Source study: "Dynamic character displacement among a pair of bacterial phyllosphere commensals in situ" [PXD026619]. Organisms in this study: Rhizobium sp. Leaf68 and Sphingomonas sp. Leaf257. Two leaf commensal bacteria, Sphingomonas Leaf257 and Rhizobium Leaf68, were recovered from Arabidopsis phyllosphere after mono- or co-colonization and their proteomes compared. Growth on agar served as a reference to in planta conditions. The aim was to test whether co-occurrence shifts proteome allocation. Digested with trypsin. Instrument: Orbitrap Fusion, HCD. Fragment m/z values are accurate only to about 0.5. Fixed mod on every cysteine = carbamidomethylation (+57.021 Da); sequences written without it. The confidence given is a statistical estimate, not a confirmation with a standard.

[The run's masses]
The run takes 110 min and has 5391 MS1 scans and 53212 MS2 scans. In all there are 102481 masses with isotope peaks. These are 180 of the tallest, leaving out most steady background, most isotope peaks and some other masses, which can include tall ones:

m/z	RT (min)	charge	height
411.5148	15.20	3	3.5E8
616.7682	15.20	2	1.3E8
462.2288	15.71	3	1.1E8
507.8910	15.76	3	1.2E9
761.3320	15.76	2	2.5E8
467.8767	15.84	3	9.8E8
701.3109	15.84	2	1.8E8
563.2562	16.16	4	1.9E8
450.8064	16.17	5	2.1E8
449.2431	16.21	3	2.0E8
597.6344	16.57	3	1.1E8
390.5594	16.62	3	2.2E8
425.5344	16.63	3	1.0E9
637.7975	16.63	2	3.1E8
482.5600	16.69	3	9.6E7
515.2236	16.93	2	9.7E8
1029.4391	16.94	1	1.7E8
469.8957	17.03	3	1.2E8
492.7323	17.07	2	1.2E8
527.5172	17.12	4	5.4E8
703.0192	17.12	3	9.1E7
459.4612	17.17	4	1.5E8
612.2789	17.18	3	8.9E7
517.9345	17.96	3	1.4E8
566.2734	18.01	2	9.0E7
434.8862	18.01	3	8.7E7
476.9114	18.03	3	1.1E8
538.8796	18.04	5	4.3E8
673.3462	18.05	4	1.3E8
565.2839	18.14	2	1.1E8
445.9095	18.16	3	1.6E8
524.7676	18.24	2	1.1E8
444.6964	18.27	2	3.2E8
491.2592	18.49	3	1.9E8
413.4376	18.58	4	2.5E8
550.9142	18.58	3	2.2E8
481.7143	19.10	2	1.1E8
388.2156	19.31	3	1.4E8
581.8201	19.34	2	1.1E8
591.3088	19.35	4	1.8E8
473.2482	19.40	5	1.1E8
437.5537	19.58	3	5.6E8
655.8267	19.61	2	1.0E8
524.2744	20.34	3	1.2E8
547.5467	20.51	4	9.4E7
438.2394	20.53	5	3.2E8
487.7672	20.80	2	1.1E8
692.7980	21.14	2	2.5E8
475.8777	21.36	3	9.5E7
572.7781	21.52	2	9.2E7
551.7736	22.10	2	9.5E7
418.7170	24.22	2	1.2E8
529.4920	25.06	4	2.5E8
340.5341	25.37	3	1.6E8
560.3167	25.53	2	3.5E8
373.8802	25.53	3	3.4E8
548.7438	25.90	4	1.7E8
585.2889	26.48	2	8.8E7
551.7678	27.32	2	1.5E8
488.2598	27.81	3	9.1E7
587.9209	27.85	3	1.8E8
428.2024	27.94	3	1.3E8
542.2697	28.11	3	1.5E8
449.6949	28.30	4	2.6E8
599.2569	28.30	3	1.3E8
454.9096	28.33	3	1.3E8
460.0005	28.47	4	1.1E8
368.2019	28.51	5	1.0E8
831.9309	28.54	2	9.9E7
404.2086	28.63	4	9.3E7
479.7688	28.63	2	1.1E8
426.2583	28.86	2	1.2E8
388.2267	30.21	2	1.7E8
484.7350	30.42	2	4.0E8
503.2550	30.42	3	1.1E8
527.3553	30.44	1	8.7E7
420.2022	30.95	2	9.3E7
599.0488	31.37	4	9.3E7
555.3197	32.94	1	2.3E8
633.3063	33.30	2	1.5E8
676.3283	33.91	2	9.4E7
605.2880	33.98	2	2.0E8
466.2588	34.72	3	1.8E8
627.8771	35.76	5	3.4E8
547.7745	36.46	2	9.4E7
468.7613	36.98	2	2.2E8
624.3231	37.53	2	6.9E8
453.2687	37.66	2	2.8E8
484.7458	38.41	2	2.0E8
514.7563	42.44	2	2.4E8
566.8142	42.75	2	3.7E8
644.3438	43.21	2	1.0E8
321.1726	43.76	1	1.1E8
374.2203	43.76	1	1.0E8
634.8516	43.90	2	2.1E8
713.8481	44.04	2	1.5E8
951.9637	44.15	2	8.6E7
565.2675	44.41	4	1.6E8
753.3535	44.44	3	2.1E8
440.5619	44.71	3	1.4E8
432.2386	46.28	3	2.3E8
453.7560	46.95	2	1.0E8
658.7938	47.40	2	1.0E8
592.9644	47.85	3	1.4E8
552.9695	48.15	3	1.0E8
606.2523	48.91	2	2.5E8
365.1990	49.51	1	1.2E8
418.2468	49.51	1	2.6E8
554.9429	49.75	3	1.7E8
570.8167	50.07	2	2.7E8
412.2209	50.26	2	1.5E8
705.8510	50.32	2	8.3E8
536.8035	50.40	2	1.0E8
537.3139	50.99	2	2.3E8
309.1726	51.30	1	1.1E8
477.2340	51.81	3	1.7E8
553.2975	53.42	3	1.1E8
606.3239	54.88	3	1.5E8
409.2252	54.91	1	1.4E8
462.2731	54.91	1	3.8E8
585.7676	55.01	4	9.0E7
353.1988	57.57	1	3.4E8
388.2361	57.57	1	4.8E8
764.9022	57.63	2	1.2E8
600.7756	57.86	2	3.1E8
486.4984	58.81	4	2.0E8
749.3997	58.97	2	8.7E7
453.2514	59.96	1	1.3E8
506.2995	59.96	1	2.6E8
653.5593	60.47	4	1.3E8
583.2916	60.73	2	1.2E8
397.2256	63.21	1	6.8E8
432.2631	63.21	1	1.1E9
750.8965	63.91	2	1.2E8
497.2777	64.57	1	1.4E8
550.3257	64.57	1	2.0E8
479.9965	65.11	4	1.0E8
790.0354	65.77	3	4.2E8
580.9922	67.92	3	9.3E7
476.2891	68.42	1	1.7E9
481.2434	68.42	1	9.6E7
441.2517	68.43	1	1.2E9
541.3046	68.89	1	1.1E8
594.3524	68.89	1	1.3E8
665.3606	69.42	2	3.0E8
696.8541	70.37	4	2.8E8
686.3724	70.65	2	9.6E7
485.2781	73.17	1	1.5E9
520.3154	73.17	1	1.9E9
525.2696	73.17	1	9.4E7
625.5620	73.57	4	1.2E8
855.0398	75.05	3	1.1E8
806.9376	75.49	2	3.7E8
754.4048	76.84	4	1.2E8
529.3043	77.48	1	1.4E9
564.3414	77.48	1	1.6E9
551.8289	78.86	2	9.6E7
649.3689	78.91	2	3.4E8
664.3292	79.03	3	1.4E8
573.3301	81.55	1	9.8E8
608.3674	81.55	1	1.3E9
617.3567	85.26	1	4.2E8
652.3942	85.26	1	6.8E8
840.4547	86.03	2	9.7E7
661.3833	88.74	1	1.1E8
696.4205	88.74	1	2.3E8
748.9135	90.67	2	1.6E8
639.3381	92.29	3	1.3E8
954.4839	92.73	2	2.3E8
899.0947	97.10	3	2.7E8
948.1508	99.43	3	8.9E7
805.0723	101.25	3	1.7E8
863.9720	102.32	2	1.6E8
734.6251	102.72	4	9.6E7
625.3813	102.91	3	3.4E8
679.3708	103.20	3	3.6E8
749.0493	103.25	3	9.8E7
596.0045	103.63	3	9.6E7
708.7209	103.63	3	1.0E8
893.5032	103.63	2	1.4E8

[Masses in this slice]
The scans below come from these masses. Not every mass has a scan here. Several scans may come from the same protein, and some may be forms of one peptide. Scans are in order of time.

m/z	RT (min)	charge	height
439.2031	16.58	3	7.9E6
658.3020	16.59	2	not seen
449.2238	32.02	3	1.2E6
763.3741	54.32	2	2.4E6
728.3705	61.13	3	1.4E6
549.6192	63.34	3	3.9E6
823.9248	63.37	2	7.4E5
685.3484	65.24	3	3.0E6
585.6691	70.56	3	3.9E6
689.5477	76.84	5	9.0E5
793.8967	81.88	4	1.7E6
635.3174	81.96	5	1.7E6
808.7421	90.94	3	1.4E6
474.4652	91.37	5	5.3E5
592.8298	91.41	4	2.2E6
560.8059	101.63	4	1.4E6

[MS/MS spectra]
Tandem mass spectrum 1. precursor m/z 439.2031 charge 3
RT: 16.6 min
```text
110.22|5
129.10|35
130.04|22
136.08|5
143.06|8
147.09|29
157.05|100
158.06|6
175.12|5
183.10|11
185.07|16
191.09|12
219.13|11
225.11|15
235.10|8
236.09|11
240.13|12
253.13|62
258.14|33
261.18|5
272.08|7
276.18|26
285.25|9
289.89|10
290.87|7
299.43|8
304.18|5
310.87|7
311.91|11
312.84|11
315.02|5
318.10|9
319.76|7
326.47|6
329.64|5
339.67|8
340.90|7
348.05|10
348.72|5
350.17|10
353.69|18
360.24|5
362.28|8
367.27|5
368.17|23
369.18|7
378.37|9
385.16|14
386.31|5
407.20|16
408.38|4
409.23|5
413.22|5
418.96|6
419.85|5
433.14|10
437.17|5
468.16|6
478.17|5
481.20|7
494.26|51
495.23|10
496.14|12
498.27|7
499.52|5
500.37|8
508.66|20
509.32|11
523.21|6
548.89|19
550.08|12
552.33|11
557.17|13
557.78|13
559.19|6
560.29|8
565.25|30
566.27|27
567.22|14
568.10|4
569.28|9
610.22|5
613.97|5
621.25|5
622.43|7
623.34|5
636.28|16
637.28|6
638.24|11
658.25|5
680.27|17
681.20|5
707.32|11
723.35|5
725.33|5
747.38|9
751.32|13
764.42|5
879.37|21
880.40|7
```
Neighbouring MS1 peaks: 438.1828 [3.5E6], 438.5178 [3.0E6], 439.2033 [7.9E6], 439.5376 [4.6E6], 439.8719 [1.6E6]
Annotated peaks:
y1-H2O: 129.10
y1: 147.09
a2: 157.05
b2: 185.07
b4²⁺: 219.13
y2-H2O: 258.14
y2: 276.18
y3: 407.20
y3 iso1: 408.38
b4: 437.17
y4: 494.26
y4 iso1: 495.23
y9²⁺: 508.66
b5: 552.33
y5: 565.25
y6: 636.28
y6 iso1: 637.28
b6: 680.27
b6 iso1: 681.20
b7: 751.32
y7: 764.42
y8: 879.37
y8 iso1: 880.40
Leading candidate: AIDHDQAASMEK (prob. 0.99)
Source protein: Sulfate adenylyltransferase subunit 2 (cysD, A0ABU5LLX9, Sphingomonas sanguinis)

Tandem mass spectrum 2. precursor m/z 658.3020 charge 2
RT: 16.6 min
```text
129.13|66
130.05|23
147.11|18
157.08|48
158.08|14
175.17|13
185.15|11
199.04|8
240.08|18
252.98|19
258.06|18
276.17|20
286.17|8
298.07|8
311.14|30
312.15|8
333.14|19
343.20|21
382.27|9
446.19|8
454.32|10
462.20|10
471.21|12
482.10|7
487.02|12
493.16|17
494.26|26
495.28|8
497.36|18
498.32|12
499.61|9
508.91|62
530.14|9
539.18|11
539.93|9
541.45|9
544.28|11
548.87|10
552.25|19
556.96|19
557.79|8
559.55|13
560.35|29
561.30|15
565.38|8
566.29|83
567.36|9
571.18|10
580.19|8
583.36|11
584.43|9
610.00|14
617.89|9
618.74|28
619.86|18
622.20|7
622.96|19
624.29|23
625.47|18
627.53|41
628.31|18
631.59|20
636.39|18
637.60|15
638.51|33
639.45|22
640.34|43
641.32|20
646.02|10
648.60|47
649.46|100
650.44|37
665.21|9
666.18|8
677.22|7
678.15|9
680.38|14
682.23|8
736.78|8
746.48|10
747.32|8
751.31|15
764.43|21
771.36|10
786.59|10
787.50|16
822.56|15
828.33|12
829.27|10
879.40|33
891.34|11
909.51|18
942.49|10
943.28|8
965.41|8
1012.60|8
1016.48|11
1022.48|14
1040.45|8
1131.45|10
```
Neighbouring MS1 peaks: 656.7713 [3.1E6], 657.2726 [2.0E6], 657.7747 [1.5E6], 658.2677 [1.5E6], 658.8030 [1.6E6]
Same neutral mass as scan 1, in a different charge state and at about the same time. Recurring here: scan 1's y1, y2, y4, y5, y6, y7, y8 and y9²⁺.
Annotated peaks:
y1-H2O: 129.13
y1: 147.11
a2: 157.08
b2: 185.15
y2: 276.17
y4: 494.26
y4 iso1: 495.28
y9²⁺: 508.91
b5: 552.25
y5: 565.38
y10²⁺: 566.29
y11²⁺: 622.96
y6: 636.39
p-H2O²⁺: 649.46
b6: 680.38
b7: 751.31
y7: 764.43
b8: 822.56
y8: 879.40
b9-H2O: 891.34
b9: 909.51
a10: 1012.60
y9: 1016.48
b10-H2O: 1022.48
b10: 1040.45
y10: 1131.45
Leading candidate: AIDHDQAASMEK (prob. 0.99)
Source protein: Sulfate adenylyltransferase subunit 2 (cysD, A0ABU5LLX9, Sphingomonas sanguinis)

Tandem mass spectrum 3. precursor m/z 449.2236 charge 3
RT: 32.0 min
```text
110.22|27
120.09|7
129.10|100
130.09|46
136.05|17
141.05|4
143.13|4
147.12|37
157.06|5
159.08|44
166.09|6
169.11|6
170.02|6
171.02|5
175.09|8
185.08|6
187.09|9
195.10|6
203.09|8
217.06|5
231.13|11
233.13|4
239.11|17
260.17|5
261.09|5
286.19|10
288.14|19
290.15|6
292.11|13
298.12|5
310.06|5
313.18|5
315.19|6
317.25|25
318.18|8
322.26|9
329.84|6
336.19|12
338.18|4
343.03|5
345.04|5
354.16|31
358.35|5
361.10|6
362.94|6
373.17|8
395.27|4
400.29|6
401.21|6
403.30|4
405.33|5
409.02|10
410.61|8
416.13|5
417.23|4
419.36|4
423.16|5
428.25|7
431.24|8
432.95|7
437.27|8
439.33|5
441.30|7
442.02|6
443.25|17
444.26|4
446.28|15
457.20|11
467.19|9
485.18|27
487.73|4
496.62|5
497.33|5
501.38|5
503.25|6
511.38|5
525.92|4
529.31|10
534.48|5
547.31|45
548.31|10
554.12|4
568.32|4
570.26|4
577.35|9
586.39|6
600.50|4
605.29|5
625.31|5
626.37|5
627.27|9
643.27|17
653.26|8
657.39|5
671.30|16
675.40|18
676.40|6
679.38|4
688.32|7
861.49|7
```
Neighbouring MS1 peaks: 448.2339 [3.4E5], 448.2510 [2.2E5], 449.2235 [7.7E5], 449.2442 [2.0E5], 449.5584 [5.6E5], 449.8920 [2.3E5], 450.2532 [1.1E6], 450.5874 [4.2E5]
Annotated peaks:
y1-H2O: 129.10
y1: 147.12
immonium W: 159.08
b2: 239.11
y2: 260.17
y7³⁺: 288.14
y3: 317.25
b5²⁺ or b3-H2O: 336.19
b3: 354.16
y4-H2O: 428.25
y7²⁺: 431.24
p-H2O³⁺: 443.25
y4: 446.28
a4: 457.20
b4-H2O: 467.19
b4: 485.18
y5-H2O: 529.31
y5: 547.31
y5 iso1: 548.31
b5-H2O: 653.26
b5: 671.30
y6: 675.40
y6 iso1: 676.40
y7: 861.49
Leading candidate: HTDMWKTEGLK (prob. 0.99)
Source protein: Sulfate adenylyltransferase subunit 2 (cysD, A0ABU5LLX9, Sphingomonas sanguinis)

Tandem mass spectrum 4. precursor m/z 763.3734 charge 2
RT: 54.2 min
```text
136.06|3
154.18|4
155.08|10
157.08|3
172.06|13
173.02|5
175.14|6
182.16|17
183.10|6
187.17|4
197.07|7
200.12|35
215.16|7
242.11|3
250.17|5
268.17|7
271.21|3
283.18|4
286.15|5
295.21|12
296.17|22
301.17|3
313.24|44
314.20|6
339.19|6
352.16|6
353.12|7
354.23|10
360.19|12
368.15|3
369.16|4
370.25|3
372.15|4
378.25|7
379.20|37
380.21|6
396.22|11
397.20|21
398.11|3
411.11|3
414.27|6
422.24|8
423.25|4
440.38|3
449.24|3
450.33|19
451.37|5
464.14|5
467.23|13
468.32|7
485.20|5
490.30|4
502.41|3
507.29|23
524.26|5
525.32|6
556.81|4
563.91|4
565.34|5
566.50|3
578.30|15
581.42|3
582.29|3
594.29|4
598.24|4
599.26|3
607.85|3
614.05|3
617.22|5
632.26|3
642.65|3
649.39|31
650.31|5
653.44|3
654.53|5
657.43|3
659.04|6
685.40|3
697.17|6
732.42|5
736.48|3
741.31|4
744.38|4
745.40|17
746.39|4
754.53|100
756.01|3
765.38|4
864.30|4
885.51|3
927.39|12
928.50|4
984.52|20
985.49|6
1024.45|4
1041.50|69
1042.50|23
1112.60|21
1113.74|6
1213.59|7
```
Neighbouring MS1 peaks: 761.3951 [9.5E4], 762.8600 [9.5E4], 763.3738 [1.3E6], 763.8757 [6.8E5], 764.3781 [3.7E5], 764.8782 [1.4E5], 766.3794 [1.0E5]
Annotated peaks:
immonium Y: 136.06
a2: 172.06
y1: 175.14
b2-H2O: 182.16
b2: 200.12
y3-NH3: 286.15
b3-H2O: 295.21
b3-NH3: 296.17
b3: 313.24
y4: 360.19
b4-H2O: 396.22
b4-NH3: 397.20
b4-NH3 iso1: 398.11
b4: 414.27
b5-H2O: 467.23
b5: 485.20
y5-NH3: 490.30
y5: 507.29
b6-H2O: 524.26
b6-NH3: 525.32
y6: 578.30
b7-H2O: 581.42
y7: 649.39
y7 iso1: 650.31
b8-H2O: 744.38
b8-NH3: 745.40
p-H2O²⁺: 754.53
y9: 927.39
y9 iso1: 928.50
y10: 984.52
y10 iso1: 985.49
y11-NH3: 1024.45
y11: 1041.50
y11 iso1: 1042.50
y12: 1112.60
y12 iso1: 1113.74
y13: 1213.59
Leading candidate: QALTAGGYDAAFGGAR (prob. 0.99)
Source protein: Sulfate adenylyltransferase subunit 2 (cysD, A0ABU5LLX9, Sphingomonas sanguinis)

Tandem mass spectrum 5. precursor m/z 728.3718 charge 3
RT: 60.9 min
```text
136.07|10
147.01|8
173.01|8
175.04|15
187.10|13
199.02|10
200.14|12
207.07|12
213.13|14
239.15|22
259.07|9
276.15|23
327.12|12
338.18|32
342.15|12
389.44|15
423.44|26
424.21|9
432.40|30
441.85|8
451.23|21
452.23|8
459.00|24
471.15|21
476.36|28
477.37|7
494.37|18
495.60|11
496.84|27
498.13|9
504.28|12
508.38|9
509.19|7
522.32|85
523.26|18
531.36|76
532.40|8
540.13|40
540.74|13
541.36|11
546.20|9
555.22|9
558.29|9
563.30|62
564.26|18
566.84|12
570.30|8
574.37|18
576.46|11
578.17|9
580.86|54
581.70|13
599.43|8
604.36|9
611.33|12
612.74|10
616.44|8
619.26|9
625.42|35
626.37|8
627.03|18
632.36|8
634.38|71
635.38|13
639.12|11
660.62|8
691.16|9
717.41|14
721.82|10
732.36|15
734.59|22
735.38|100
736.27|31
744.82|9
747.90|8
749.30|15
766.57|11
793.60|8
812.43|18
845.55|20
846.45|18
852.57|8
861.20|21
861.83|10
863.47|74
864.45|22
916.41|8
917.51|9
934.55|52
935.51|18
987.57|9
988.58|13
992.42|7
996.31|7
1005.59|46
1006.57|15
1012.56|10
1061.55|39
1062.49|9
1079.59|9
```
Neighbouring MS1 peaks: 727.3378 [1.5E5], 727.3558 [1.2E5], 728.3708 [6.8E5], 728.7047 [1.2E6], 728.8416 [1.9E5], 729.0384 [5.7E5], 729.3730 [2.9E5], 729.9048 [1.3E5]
Annotated peaks:
y1: 175.04
b2: 239.15
y2: 276.15
b3: 338.18
b8²⁺ or y8²⁺: 432.40
b4: 451.23
b4 iso1: 452.23
y4: 476.36
y4 iso1: 477.37
a5 or y10-H2O²⁺: 494.37
b9²⁺: 496.84
b5-H2O: 504.28
b5: 522.32
b5 iso1: 523.26
b10-H2O²⁺: 531.36
b10²⁺: 540.13
y5: 563.30
y5 iso1: 564.26
b11-H2O²⁺: 580.86
b12²⁺: 625.42
y6: 634.38
y6 iso1: 635.38
y7: 735.38
y7 iso1: 736.27
y8 or b8: 863.47
y9-H2O: 916.41
y9-NH3: 917.51
y9: 934.55
y9 iso1: 935.51
b9: 992.42
y10: 1005.59
y10 iso1: 1006.57
b10-H2O: 1061.55
b10-H2O iso1: 1062.49
b10: 1079.59
Leading candidate: THVLAPDEESVAAQTASSLTR (prob. 0.99)
Source protein: N5-carboxyaminoimidazole ribonucleotide synthase (purK, A0A7Y7URT5, Sphingomonas sanguinis)

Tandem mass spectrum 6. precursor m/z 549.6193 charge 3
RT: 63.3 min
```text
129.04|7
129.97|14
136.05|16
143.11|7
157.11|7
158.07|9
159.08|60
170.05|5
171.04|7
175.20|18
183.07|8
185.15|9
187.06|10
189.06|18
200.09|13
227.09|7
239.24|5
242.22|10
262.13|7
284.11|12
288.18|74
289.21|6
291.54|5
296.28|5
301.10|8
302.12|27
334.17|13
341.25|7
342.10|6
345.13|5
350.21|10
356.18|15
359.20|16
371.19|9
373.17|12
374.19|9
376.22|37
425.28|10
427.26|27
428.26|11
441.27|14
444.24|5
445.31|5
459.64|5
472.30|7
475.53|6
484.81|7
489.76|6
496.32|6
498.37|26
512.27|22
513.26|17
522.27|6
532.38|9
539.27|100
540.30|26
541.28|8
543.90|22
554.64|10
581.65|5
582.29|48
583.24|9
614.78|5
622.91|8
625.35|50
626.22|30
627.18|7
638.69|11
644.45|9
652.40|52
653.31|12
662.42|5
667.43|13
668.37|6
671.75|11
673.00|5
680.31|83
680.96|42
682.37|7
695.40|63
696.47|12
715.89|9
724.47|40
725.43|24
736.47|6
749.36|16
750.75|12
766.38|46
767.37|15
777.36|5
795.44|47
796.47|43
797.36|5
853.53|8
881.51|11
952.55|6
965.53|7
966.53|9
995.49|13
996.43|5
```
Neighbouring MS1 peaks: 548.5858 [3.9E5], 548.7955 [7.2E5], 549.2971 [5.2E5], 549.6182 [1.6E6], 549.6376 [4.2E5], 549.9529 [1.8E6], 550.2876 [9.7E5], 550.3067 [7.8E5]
Annotated peaks:
immonium Y: 136.05
y1-H2O: 157.11
y1-NH3: 158.07
immonium W: 159.08
y1: 175.20
b2-NH3: 183.07
b2: 200.09
y2: 262.13
b3: 356.18
y3-NH3: 359.20
y3: 376.22
a4: 425.28
b7²⁺: 441.27
b8²⁺: 498.37
y4-NH3: 522.27
y4: 539.27
y4 iso1: 540.30
p-H2O³⁺: 543.90
b5: 582.29
b5 iso1: 583.24
y5: 652.40
y5 iso1: 653.31
b6: 695.40
b6 iso1: 696.47
y11²⁺: 724.47
y6-NH3: 749.36
y6: 766.38
y6 iso1: 767.37
b7: 881.51
y7: 952.55
b8: 995.49
b8 iso1: 996.43
Leading candidate: AQRPELWNLYNSR (prob. 0.99)
Source protein: Sulfate adenylyltransferase subunit 2 (cysD, A0ABU5LLX9, Sphingomonas sanguinis)

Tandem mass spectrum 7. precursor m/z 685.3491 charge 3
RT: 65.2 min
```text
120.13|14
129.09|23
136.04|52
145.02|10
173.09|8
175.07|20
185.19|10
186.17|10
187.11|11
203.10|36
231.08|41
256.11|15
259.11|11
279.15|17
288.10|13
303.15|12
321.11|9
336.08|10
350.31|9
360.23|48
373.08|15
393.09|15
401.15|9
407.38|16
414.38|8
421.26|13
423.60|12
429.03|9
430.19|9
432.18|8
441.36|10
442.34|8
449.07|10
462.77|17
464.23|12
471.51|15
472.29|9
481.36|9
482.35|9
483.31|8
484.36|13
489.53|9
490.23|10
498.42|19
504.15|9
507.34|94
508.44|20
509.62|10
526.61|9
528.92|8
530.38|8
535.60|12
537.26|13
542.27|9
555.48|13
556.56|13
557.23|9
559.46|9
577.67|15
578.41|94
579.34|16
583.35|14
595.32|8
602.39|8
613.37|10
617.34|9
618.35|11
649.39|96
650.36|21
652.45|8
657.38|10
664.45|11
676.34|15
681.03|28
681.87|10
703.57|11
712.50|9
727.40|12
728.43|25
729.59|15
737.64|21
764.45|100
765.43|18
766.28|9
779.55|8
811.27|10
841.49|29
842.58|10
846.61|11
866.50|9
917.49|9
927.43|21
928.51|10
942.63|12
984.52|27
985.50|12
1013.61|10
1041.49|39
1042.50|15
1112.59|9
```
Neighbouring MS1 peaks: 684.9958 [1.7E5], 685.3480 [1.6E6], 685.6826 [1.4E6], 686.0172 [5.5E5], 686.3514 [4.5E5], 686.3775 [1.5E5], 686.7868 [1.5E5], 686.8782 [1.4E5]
Against scan 4, the neutral mass is about 528.29 Da heavier. Shared peaks include that scan's y4, y5, y6, y7, y9, y10, y11 and y12. Shifted by that mass: that scan's b2 to 728.43 (b7 here), b3 to 841.49 (b8 here), b4 to 942.63 (b9 here), b5 to 1013.61 (b10 here).
Annotated peaks:
immonium F: 120.13
immonium Y: 136.04
y1: 175.07
a2: 203.10
b2: 231.08
b3: 288.10
y3: 303.15
y4: 360.23
b4: 401.15
b8²⁺: 421.26
y5-NH3: 490.23
y5: 507.34
y5 iso1: 508.44
y6: 578.41
y6 iso1: 579.34
y7: 649.39
y7 iso1: 650.36
b6: 657.38
b14²⁺: 703.57
b7: 728.43
y8: 764.45
y8 iso1: 765.43
b8: 841.49
b8 iso1: 842.58
y9: 927.43
y9 iso1: 928.51
b9: 942.63
y10: 984.52
y10 iso1: 985.50
b10: 1013.61
y11: 1041.49
y11 iso1: 1042.50
y12: 1112.59
Leading candidate: TEGLKQALTAGGYDAAFGGAR (prob. 0.99)
Source protein: Sulfate adenylyltransferase subunit 2 (cysD, A0ABU5LLX9, Sphingomonas sanguinis)

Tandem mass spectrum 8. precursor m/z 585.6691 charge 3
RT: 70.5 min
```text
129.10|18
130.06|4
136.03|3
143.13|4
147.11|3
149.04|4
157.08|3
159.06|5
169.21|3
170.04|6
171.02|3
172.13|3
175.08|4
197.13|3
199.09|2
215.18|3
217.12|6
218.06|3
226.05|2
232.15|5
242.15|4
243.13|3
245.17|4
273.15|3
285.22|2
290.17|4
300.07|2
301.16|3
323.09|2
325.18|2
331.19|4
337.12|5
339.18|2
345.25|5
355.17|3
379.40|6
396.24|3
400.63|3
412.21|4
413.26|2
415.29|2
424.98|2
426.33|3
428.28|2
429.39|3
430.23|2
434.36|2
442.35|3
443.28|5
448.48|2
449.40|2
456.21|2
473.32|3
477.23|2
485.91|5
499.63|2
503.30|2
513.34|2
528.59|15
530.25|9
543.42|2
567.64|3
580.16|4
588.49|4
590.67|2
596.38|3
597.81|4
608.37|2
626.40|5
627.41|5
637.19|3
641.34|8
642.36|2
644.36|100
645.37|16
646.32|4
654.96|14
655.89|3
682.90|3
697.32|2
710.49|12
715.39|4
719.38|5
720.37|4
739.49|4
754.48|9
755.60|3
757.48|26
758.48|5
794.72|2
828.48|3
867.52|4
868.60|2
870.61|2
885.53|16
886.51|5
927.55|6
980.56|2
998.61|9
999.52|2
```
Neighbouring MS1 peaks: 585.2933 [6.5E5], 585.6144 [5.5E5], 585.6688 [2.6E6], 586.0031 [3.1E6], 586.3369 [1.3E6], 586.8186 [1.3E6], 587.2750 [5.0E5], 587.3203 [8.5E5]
Annotated peaks:
y1: 175.08
a2: 217.12
y2: 232.15
b2: 245.17
y4: 473.32
y5: 530.25
b6-H2O: 596.38
y7: 644.36
y7 iso1: 645.37
b7: 715.39
y8: 757.48
y8 iso1: 758.48
b8: 828.48
y9: 870.61
b9: 885.53
b9 iso1: 886.51
y10: 927.55
b10: 998.61
b10 iso1: 999.52
Leading candidate: MLKPGSTIGILGGGQLGR (prob. 0.98)
Source protein: N5-carboxyaminoimidazole ribonucleotide synthase (purK, A0A7Y7URT5, Sphingomonas sanguinis)

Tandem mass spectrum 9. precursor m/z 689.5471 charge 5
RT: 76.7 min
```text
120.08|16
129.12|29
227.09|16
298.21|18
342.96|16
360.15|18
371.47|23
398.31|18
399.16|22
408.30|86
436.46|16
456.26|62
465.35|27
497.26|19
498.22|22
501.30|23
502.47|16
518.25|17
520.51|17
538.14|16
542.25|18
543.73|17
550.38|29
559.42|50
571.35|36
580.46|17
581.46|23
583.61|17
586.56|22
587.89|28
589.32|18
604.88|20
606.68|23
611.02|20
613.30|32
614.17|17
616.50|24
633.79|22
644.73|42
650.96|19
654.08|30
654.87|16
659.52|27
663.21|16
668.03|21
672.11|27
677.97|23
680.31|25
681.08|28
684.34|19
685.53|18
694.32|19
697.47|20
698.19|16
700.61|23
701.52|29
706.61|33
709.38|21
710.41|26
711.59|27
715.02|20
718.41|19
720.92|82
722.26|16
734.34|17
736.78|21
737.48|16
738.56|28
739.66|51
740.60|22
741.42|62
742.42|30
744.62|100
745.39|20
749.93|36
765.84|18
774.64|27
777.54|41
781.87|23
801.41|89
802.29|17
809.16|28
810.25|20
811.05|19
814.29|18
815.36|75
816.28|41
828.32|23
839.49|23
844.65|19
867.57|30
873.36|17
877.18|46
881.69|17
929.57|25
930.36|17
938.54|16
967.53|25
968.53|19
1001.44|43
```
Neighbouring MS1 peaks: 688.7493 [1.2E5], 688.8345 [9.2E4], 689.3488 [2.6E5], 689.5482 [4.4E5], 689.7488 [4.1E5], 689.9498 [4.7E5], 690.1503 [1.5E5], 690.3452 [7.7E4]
Annotated peaks:
immonium F: 120.08
y7²⁺: 408.30
y4: 456.26
b10²⁺: 501.30
b5: 542.25
y5: 571.35
b6: 613.30
b6 iso1: 614.17
b7: 684.34
y19³⁺: 706.61
y6: 718.41
b20³⁺: 720.92
y20³⁺: 739.66
b8: 741.42
b8 iso1: 742.42
b21³⁺: 744.62
b23³⁺: 801.41
y7: 815.36
y7 iso1: 816.28
b16²⁺: 867.57
b25³⁺: 877.18
y8: 929.57
b10: 1001.44
Leading candidate: NRAAEAAGMELIVHRNPEAEALGINPFDHGSR picked at isotope +1 (prob. 0.90)
Source protein: a variant or close relative of Sulfate adenylyltransferase subunit 2 (cysD, A0ABU5LLX9, Sphingomonas sanguinis)

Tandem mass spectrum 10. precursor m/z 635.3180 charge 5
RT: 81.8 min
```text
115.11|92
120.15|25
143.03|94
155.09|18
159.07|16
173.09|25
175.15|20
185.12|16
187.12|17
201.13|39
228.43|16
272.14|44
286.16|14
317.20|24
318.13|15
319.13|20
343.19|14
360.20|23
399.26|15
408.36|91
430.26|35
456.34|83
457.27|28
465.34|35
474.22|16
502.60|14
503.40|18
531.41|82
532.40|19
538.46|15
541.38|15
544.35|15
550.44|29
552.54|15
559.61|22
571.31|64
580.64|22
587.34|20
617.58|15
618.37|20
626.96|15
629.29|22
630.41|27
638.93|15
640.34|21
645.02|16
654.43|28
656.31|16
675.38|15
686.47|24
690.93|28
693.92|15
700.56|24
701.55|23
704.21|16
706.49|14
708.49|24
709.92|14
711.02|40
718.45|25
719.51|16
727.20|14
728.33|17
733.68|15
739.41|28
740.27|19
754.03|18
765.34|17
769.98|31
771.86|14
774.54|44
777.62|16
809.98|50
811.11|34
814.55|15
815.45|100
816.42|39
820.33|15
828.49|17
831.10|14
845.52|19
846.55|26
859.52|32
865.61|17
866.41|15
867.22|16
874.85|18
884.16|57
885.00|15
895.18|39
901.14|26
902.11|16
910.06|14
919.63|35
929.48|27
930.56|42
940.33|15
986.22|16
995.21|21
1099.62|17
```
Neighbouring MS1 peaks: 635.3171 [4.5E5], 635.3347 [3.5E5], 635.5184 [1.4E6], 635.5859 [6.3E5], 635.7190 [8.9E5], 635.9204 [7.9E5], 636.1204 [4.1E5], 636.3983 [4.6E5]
Annotated peaks:
a2: 115.11
immonium F: 120.15
b2: 143.03
y1: 175.15
b3: 272.14
y3: 319.13
b4: 343.19
y7²⁺: 408.36
y4: 456.34
y4 iso1: 457.27
y8²⁺: 465.34
y10²⁺: 550.44
y5: 571.31
b13²⁺: 675.38
b21³⁺: 711.02
y6: 718.45
y7: 815.45
y7 iso1: 816.42
b16²⁺: 845.52
y8: 929.48
y10: 1099.62
Leading candidate: AAEAAGMELIVHRNPEAEALGINPFDHGSR (prob. 0.99)
Source protein: Sulfate adenylyltransferase subunit 2 (cysD, A0ABU5LLX9, Sphingomonas sanguinis)

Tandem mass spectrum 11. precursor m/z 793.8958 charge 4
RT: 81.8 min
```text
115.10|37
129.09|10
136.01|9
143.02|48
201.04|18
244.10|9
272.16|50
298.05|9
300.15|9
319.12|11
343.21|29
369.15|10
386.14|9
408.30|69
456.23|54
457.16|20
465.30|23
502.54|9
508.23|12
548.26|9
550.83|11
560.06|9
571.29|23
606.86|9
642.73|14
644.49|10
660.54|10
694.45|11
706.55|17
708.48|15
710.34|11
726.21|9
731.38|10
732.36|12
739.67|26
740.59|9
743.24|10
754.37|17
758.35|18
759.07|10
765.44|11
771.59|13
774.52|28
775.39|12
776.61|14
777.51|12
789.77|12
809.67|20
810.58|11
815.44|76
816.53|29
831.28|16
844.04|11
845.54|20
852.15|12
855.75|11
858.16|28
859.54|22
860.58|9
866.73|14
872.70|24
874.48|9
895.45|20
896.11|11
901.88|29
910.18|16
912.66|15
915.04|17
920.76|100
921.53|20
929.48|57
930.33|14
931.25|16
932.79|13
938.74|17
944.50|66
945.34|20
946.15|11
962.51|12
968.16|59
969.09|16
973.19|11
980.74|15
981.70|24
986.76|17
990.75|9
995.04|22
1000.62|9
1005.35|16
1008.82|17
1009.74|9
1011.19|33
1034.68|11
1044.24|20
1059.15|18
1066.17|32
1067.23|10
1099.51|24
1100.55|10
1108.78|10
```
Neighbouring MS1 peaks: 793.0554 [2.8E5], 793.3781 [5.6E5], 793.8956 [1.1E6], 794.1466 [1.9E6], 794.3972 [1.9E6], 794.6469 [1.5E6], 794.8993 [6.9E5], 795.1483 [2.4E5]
Same neutral mass as scan 10, in a different charge state and at about the same time. Recurring here: that scan's b16²⁺, y3, y4, y5, y7, y7²⁺, y8 and y10.
Annotated peaks:
a2: 115.10
b2: 143.02
b3: 272.16
y3: 319.12
b4: 343.21
y7²⁺: 408.30
y4: 456.23
y4 iso1: 457.16
y5: 571.29
b8: 731.38
b14²⁺: 732.36
y7: 815.44
y7 iso1: 816.53
b16²⁺: 845.54
y17²⁺: 912.66
y25³⁺: 920.76
y8: 929.48
y8 iso1: 930.33
y26³⁺: 944.50
y27³⁺: 968.16
y18²⁺: 990.75
y28³⁺: 1011.19
y19²⁺: 1059.15
b21²⁺: 1066.17
y10: 1099.51
y10 iso1: 1100.55
y20²⁺: 1108.78
Leading candidate: AAEAAGMELIVHRNPEAEALGINPFDHGSR (prob. 0.99)
Source protein: Sulfate adenylyltransferase subunit 2 (cysD, A0ABU5LLX9, Sphingomonas sanguinis)

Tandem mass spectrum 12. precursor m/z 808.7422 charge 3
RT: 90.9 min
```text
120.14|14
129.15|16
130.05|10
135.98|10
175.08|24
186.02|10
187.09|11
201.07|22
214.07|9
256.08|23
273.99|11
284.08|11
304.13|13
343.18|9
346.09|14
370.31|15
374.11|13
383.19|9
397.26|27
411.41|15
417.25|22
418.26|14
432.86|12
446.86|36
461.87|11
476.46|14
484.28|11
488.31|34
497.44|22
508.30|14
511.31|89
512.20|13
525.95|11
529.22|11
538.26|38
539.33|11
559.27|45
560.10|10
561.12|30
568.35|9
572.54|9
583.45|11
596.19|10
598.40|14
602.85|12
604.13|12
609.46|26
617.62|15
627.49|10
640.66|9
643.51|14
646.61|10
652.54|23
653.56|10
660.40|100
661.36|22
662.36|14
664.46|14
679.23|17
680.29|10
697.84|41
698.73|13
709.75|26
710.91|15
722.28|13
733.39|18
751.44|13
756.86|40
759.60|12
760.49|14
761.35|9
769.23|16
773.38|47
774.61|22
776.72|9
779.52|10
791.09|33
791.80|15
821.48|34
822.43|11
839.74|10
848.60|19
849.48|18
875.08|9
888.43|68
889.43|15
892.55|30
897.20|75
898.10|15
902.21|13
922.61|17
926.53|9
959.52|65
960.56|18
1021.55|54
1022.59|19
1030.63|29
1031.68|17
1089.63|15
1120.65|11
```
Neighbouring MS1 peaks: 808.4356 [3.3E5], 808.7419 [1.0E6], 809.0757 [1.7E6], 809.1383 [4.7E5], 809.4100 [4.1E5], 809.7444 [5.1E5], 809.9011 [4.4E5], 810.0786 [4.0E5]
Annotated peaks:
a2: 129.15
y1: 175.08
b3: 214.07
y2: 304.13
b4: 370.31
b8²⁺: 411.41
y3: 417.25
b9²⁺: 446.86
y4: 488.31
b10²⁺: 511.31
b6: 538.26
b6 iso1: 539.33
y5: 559.27
y5 iso1: 560.10
b11²⁺: 561.12
y6: 660.40
y6 iso1: 661.36
b13²⁺: 697.84
b14²⁺: 733.39
y21³⁺: 756.86
b15²⁺: 769.23
y7: 773.38
b8: 821.48
b8 iso1: 822.43
y8: 888.43
y8 iso1: 889.43
b9: 892.55
y9: 959.52
y9 iso1: 960.56
b10: 1021.55
b10 iso1: 1022.59
y10: 1030.63
y10 iso1: 1031.68
b11: 1120.65
Leading candidate: VGGRPAPWAEVNCAADLTAALER (prob. 0.99)
Source protein: a variant or close relative of N5-carboxyaminoimidazole ribonucleotide synthase (purK, A0A7Y7URT5, Sphingomonas sanguinis)

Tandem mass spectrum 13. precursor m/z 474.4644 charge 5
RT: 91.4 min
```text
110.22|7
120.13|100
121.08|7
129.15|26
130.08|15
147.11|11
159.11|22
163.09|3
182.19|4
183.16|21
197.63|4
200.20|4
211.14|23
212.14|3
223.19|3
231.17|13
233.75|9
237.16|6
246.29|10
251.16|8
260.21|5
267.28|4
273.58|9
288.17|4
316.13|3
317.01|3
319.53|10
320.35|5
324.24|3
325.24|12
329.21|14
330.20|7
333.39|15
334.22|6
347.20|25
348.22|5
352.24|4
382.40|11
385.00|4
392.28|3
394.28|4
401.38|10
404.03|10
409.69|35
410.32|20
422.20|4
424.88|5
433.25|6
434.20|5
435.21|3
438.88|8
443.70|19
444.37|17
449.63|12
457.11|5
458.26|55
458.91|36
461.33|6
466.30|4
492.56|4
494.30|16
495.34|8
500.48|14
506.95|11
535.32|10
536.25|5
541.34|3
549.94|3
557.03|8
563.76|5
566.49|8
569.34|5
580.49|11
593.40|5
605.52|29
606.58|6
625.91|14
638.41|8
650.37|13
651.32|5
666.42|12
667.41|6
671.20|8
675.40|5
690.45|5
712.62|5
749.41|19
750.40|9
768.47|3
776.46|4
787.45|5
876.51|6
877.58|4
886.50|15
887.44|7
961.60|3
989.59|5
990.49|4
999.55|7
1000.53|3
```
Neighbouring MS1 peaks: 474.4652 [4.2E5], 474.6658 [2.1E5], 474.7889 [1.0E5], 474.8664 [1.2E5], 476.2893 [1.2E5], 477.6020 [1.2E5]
Annotated peaks:
immonium F: 120.13
y1-H2O: 129.15
y1: 147.11
immonium W: 159.11
b2-H2O: 182.19
b2-NH3: 183.16
b2: 200.20
b3-H2O: 329.21
b3: 347.20
y10³⁺: 404.03
b7²⁺: 409.69
b8²⁺: 458.26
b4: 494.30
y8²⁺: 500.48
b9²⁺: 506.95
y4: 535.32
y9²⁺: 557.03
b10²⁺: 580.49
y10²⁺: 605.52
y16³⁺: 625.91
y5: 650.37
y5 iso1: 651.32
y6: 749.41
y6 iso1: 750.40
y7: 886.50
y7 iso1: 887.44
y8: 999.55
y8 iso1: 1000.53
Leading candidate: KAFFPARPPFPLLHVDTTWK (prob. 0.99)
Source protein: Sulfate adenylyltransferase subunit 2 (cysD, A0ABU5LLX9, Sphingomonas sanguinis)

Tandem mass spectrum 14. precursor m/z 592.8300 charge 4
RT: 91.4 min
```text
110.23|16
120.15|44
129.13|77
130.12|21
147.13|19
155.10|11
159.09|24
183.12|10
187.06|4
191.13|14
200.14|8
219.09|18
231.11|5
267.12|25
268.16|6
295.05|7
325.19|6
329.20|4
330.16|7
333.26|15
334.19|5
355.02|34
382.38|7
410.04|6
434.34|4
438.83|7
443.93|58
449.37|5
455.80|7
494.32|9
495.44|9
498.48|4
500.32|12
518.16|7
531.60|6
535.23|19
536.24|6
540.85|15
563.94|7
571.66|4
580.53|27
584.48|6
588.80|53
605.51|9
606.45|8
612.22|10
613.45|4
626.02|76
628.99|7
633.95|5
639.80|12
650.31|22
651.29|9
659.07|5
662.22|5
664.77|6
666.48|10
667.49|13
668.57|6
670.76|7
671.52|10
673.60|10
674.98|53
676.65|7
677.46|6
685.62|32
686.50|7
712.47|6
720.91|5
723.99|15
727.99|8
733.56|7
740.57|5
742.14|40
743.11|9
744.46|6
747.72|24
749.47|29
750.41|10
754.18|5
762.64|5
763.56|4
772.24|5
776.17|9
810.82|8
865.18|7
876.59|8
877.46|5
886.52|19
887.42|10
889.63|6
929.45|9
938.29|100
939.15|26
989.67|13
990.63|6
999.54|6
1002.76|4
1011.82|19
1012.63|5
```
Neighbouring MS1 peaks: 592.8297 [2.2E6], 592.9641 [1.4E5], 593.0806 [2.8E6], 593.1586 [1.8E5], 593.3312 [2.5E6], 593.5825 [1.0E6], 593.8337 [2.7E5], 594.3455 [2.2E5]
The same neutral mass as scan 13, in a different charge state and at about the same time. The peaks in common include that scan's y4, y5, y6, y7, y8, y8²⁺, y10²⁺ and y16³⁺.
Annotated peaks:
immonium H: 110.23
immonium F: 120.15
y1-H2O: 129.13
y1: 147.13
immonium W: 159.09
b2-NH3: 183.12
b2: 200.14
b3-H2O: 329.20
y2: 333.26
y3: 434.34
y7²⁺: 443.93
b4: 494.32
y8²⁺: 500.32
y4: 535.23
y4 iso1: 536.24
b10²⁺: 580.53
y10²⁺: 605.51
y16³⁺: 626.02
b11²⁺: 628.99
y5: 650.31
y5 iso1: 651.29
y17³⁺: 674.98
b12²⁺: 685.62
y18³⁺: 723.99
b13²⁺: 742.14
y19³⁺: 747.72
y6: 749.47
y6 iso1: 750.41
y13²⁺: 776.17
y7: 886.52
y7 iso1: 887.42
y15²⁺: 889.63
y16²⁺: 938.29
y8: 999.54
y17²⁺: 1011.82
Leading candidate: KAFFPARPPFPLLHVDTTWK (prob. 0.99)
Source protein: Sulfate adenylyltransferase subunit 2 (cysD, A0ABU5LLX9, Sphingomonas sanguinis)

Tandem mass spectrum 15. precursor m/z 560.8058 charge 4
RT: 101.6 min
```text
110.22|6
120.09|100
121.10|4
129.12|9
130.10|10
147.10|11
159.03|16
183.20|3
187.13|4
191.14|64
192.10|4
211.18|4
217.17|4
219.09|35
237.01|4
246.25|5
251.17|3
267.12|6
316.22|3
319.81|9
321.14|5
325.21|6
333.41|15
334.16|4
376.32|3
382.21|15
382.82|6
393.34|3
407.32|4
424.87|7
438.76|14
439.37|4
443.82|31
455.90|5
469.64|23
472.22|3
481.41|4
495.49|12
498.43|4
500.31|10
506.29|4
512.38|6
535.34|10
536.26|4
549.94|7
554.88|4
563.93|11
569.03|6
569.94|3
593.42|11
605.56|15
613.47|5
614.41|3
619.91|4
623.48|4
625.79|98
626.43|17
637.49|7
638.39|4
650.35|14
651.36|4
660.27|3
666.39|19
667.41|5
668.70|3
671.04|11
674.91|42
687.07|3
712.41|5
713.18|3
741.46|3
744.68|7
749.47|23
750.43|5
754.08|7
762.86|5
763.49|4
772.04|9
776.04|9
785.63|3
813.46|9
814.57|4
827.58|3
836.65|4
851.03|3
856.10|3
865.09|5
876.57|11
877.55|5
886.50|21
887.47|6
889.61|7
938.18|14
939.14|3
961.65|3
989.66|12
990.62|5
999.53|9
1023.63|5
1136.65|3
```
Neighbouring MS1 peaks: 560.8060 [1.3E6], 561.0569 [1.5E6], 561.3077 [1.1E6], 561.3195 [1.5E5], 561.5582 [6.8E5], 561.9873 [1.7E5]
Against scan 13, the neutral mass is about 128.09 Da lighter. Shared peaks include that scan's y4, y5, y6, y7, y8, y8²⁺, y10²⁺ and y16³⁺. Shifted by that mass: that scan's b3 to 219.09 (b2 here).
Annotated peaks:
immonium F: 120.09
y1-H2O: 129.12
y1-NH3: 130.10
y1: 147.10
immonium W: 159.03
a2: 191.14
b2: 219.09
y2: 333.41
y7²⁺: 443.82
y8²⁺: 500.31
y4: 535.34
y4 iso1: 536.26
y15³⁺: 593.42
y10²⁺: 605.56
y16³⁺: 625.79
y5: 650.35
y5 iso1: 651.36
y17³⁺: 674.91
y6: 749.47
y6 iso1: 750.43
y13²⁺: 776.04
y7: 886.50
y7 iso1: 887.47
y15²⁺: 889.61
y16²⁺: 938.18
y8: 999.53
Leading candidate: AFFPARPPFPLLHVDTTWK (prob. 0.99)
Source protein: Sulfate adenylyltransferase subunit 2 (cysD, A0ABU5LLX9, Sphingomonas sanguinis)

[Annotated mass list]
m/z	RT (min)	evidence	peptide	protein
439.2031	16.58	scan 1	AIDHDQAASMEK	cysD
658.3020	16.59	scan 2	AIDHDQAASMEK	cysD
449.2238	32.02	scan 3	HTDMWKTEGLK	cysD
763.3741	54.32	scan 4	QALTAGGYDAAFGGAR	cysD
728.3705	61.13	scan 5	THVLAPDEESVAAQTASSLTR	purK
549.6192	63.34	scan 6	AQRPELWNLYNSR	cysD
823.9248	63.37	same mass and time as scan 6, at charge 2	AQRPELWNLYNSR	cysD
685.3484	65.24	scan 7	TEGLKQALTAGGYDAAFGGAR	cysD
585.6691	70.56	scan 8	MLKPGSTIGILGGGQLGR	purK
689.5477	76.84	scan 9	NRAAEAAGMELIVHRNPEAEALGINPFDHGSR picked at isotope +1	a variant or close relative of cysD
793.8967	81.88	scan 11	AAEAAGMELIVHRNPEAEALGINPFDHGSR	cysD
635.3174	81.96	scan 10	AAEAAGMELIVHRNPEAEALGINPFDHGSR	cysD
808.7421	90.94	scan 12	VGGRPAPWAEVNCAADLTAALER	a variant or close relative of purK
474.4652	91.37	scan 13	KAFFPARPPFPLLHVDTTWK	cysD
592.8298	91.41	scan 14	KAFFPARPPFPLLHVDTTWK	cysD
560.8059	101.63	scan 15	AFFPARPPFPLLHVDTTWK	cysD

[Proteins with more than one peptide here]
- Scans 1, 2, 3, 4, 6, 7, 9, 10, 11, 13, 14 and 15: 9 peptides of Sulfate adenylyltransferase subunit 2 (cysD, A0ABU5LLX9, Sphingomonas sanguinis) or of its close relatives.
- Scans 5, 8 and 12: 3 peptides of N5-carboxyaminoimidazole ribonucleotide synthase (purK, A0A7Y7URT5, Sphingomonas sanguinis) or of its close relatives.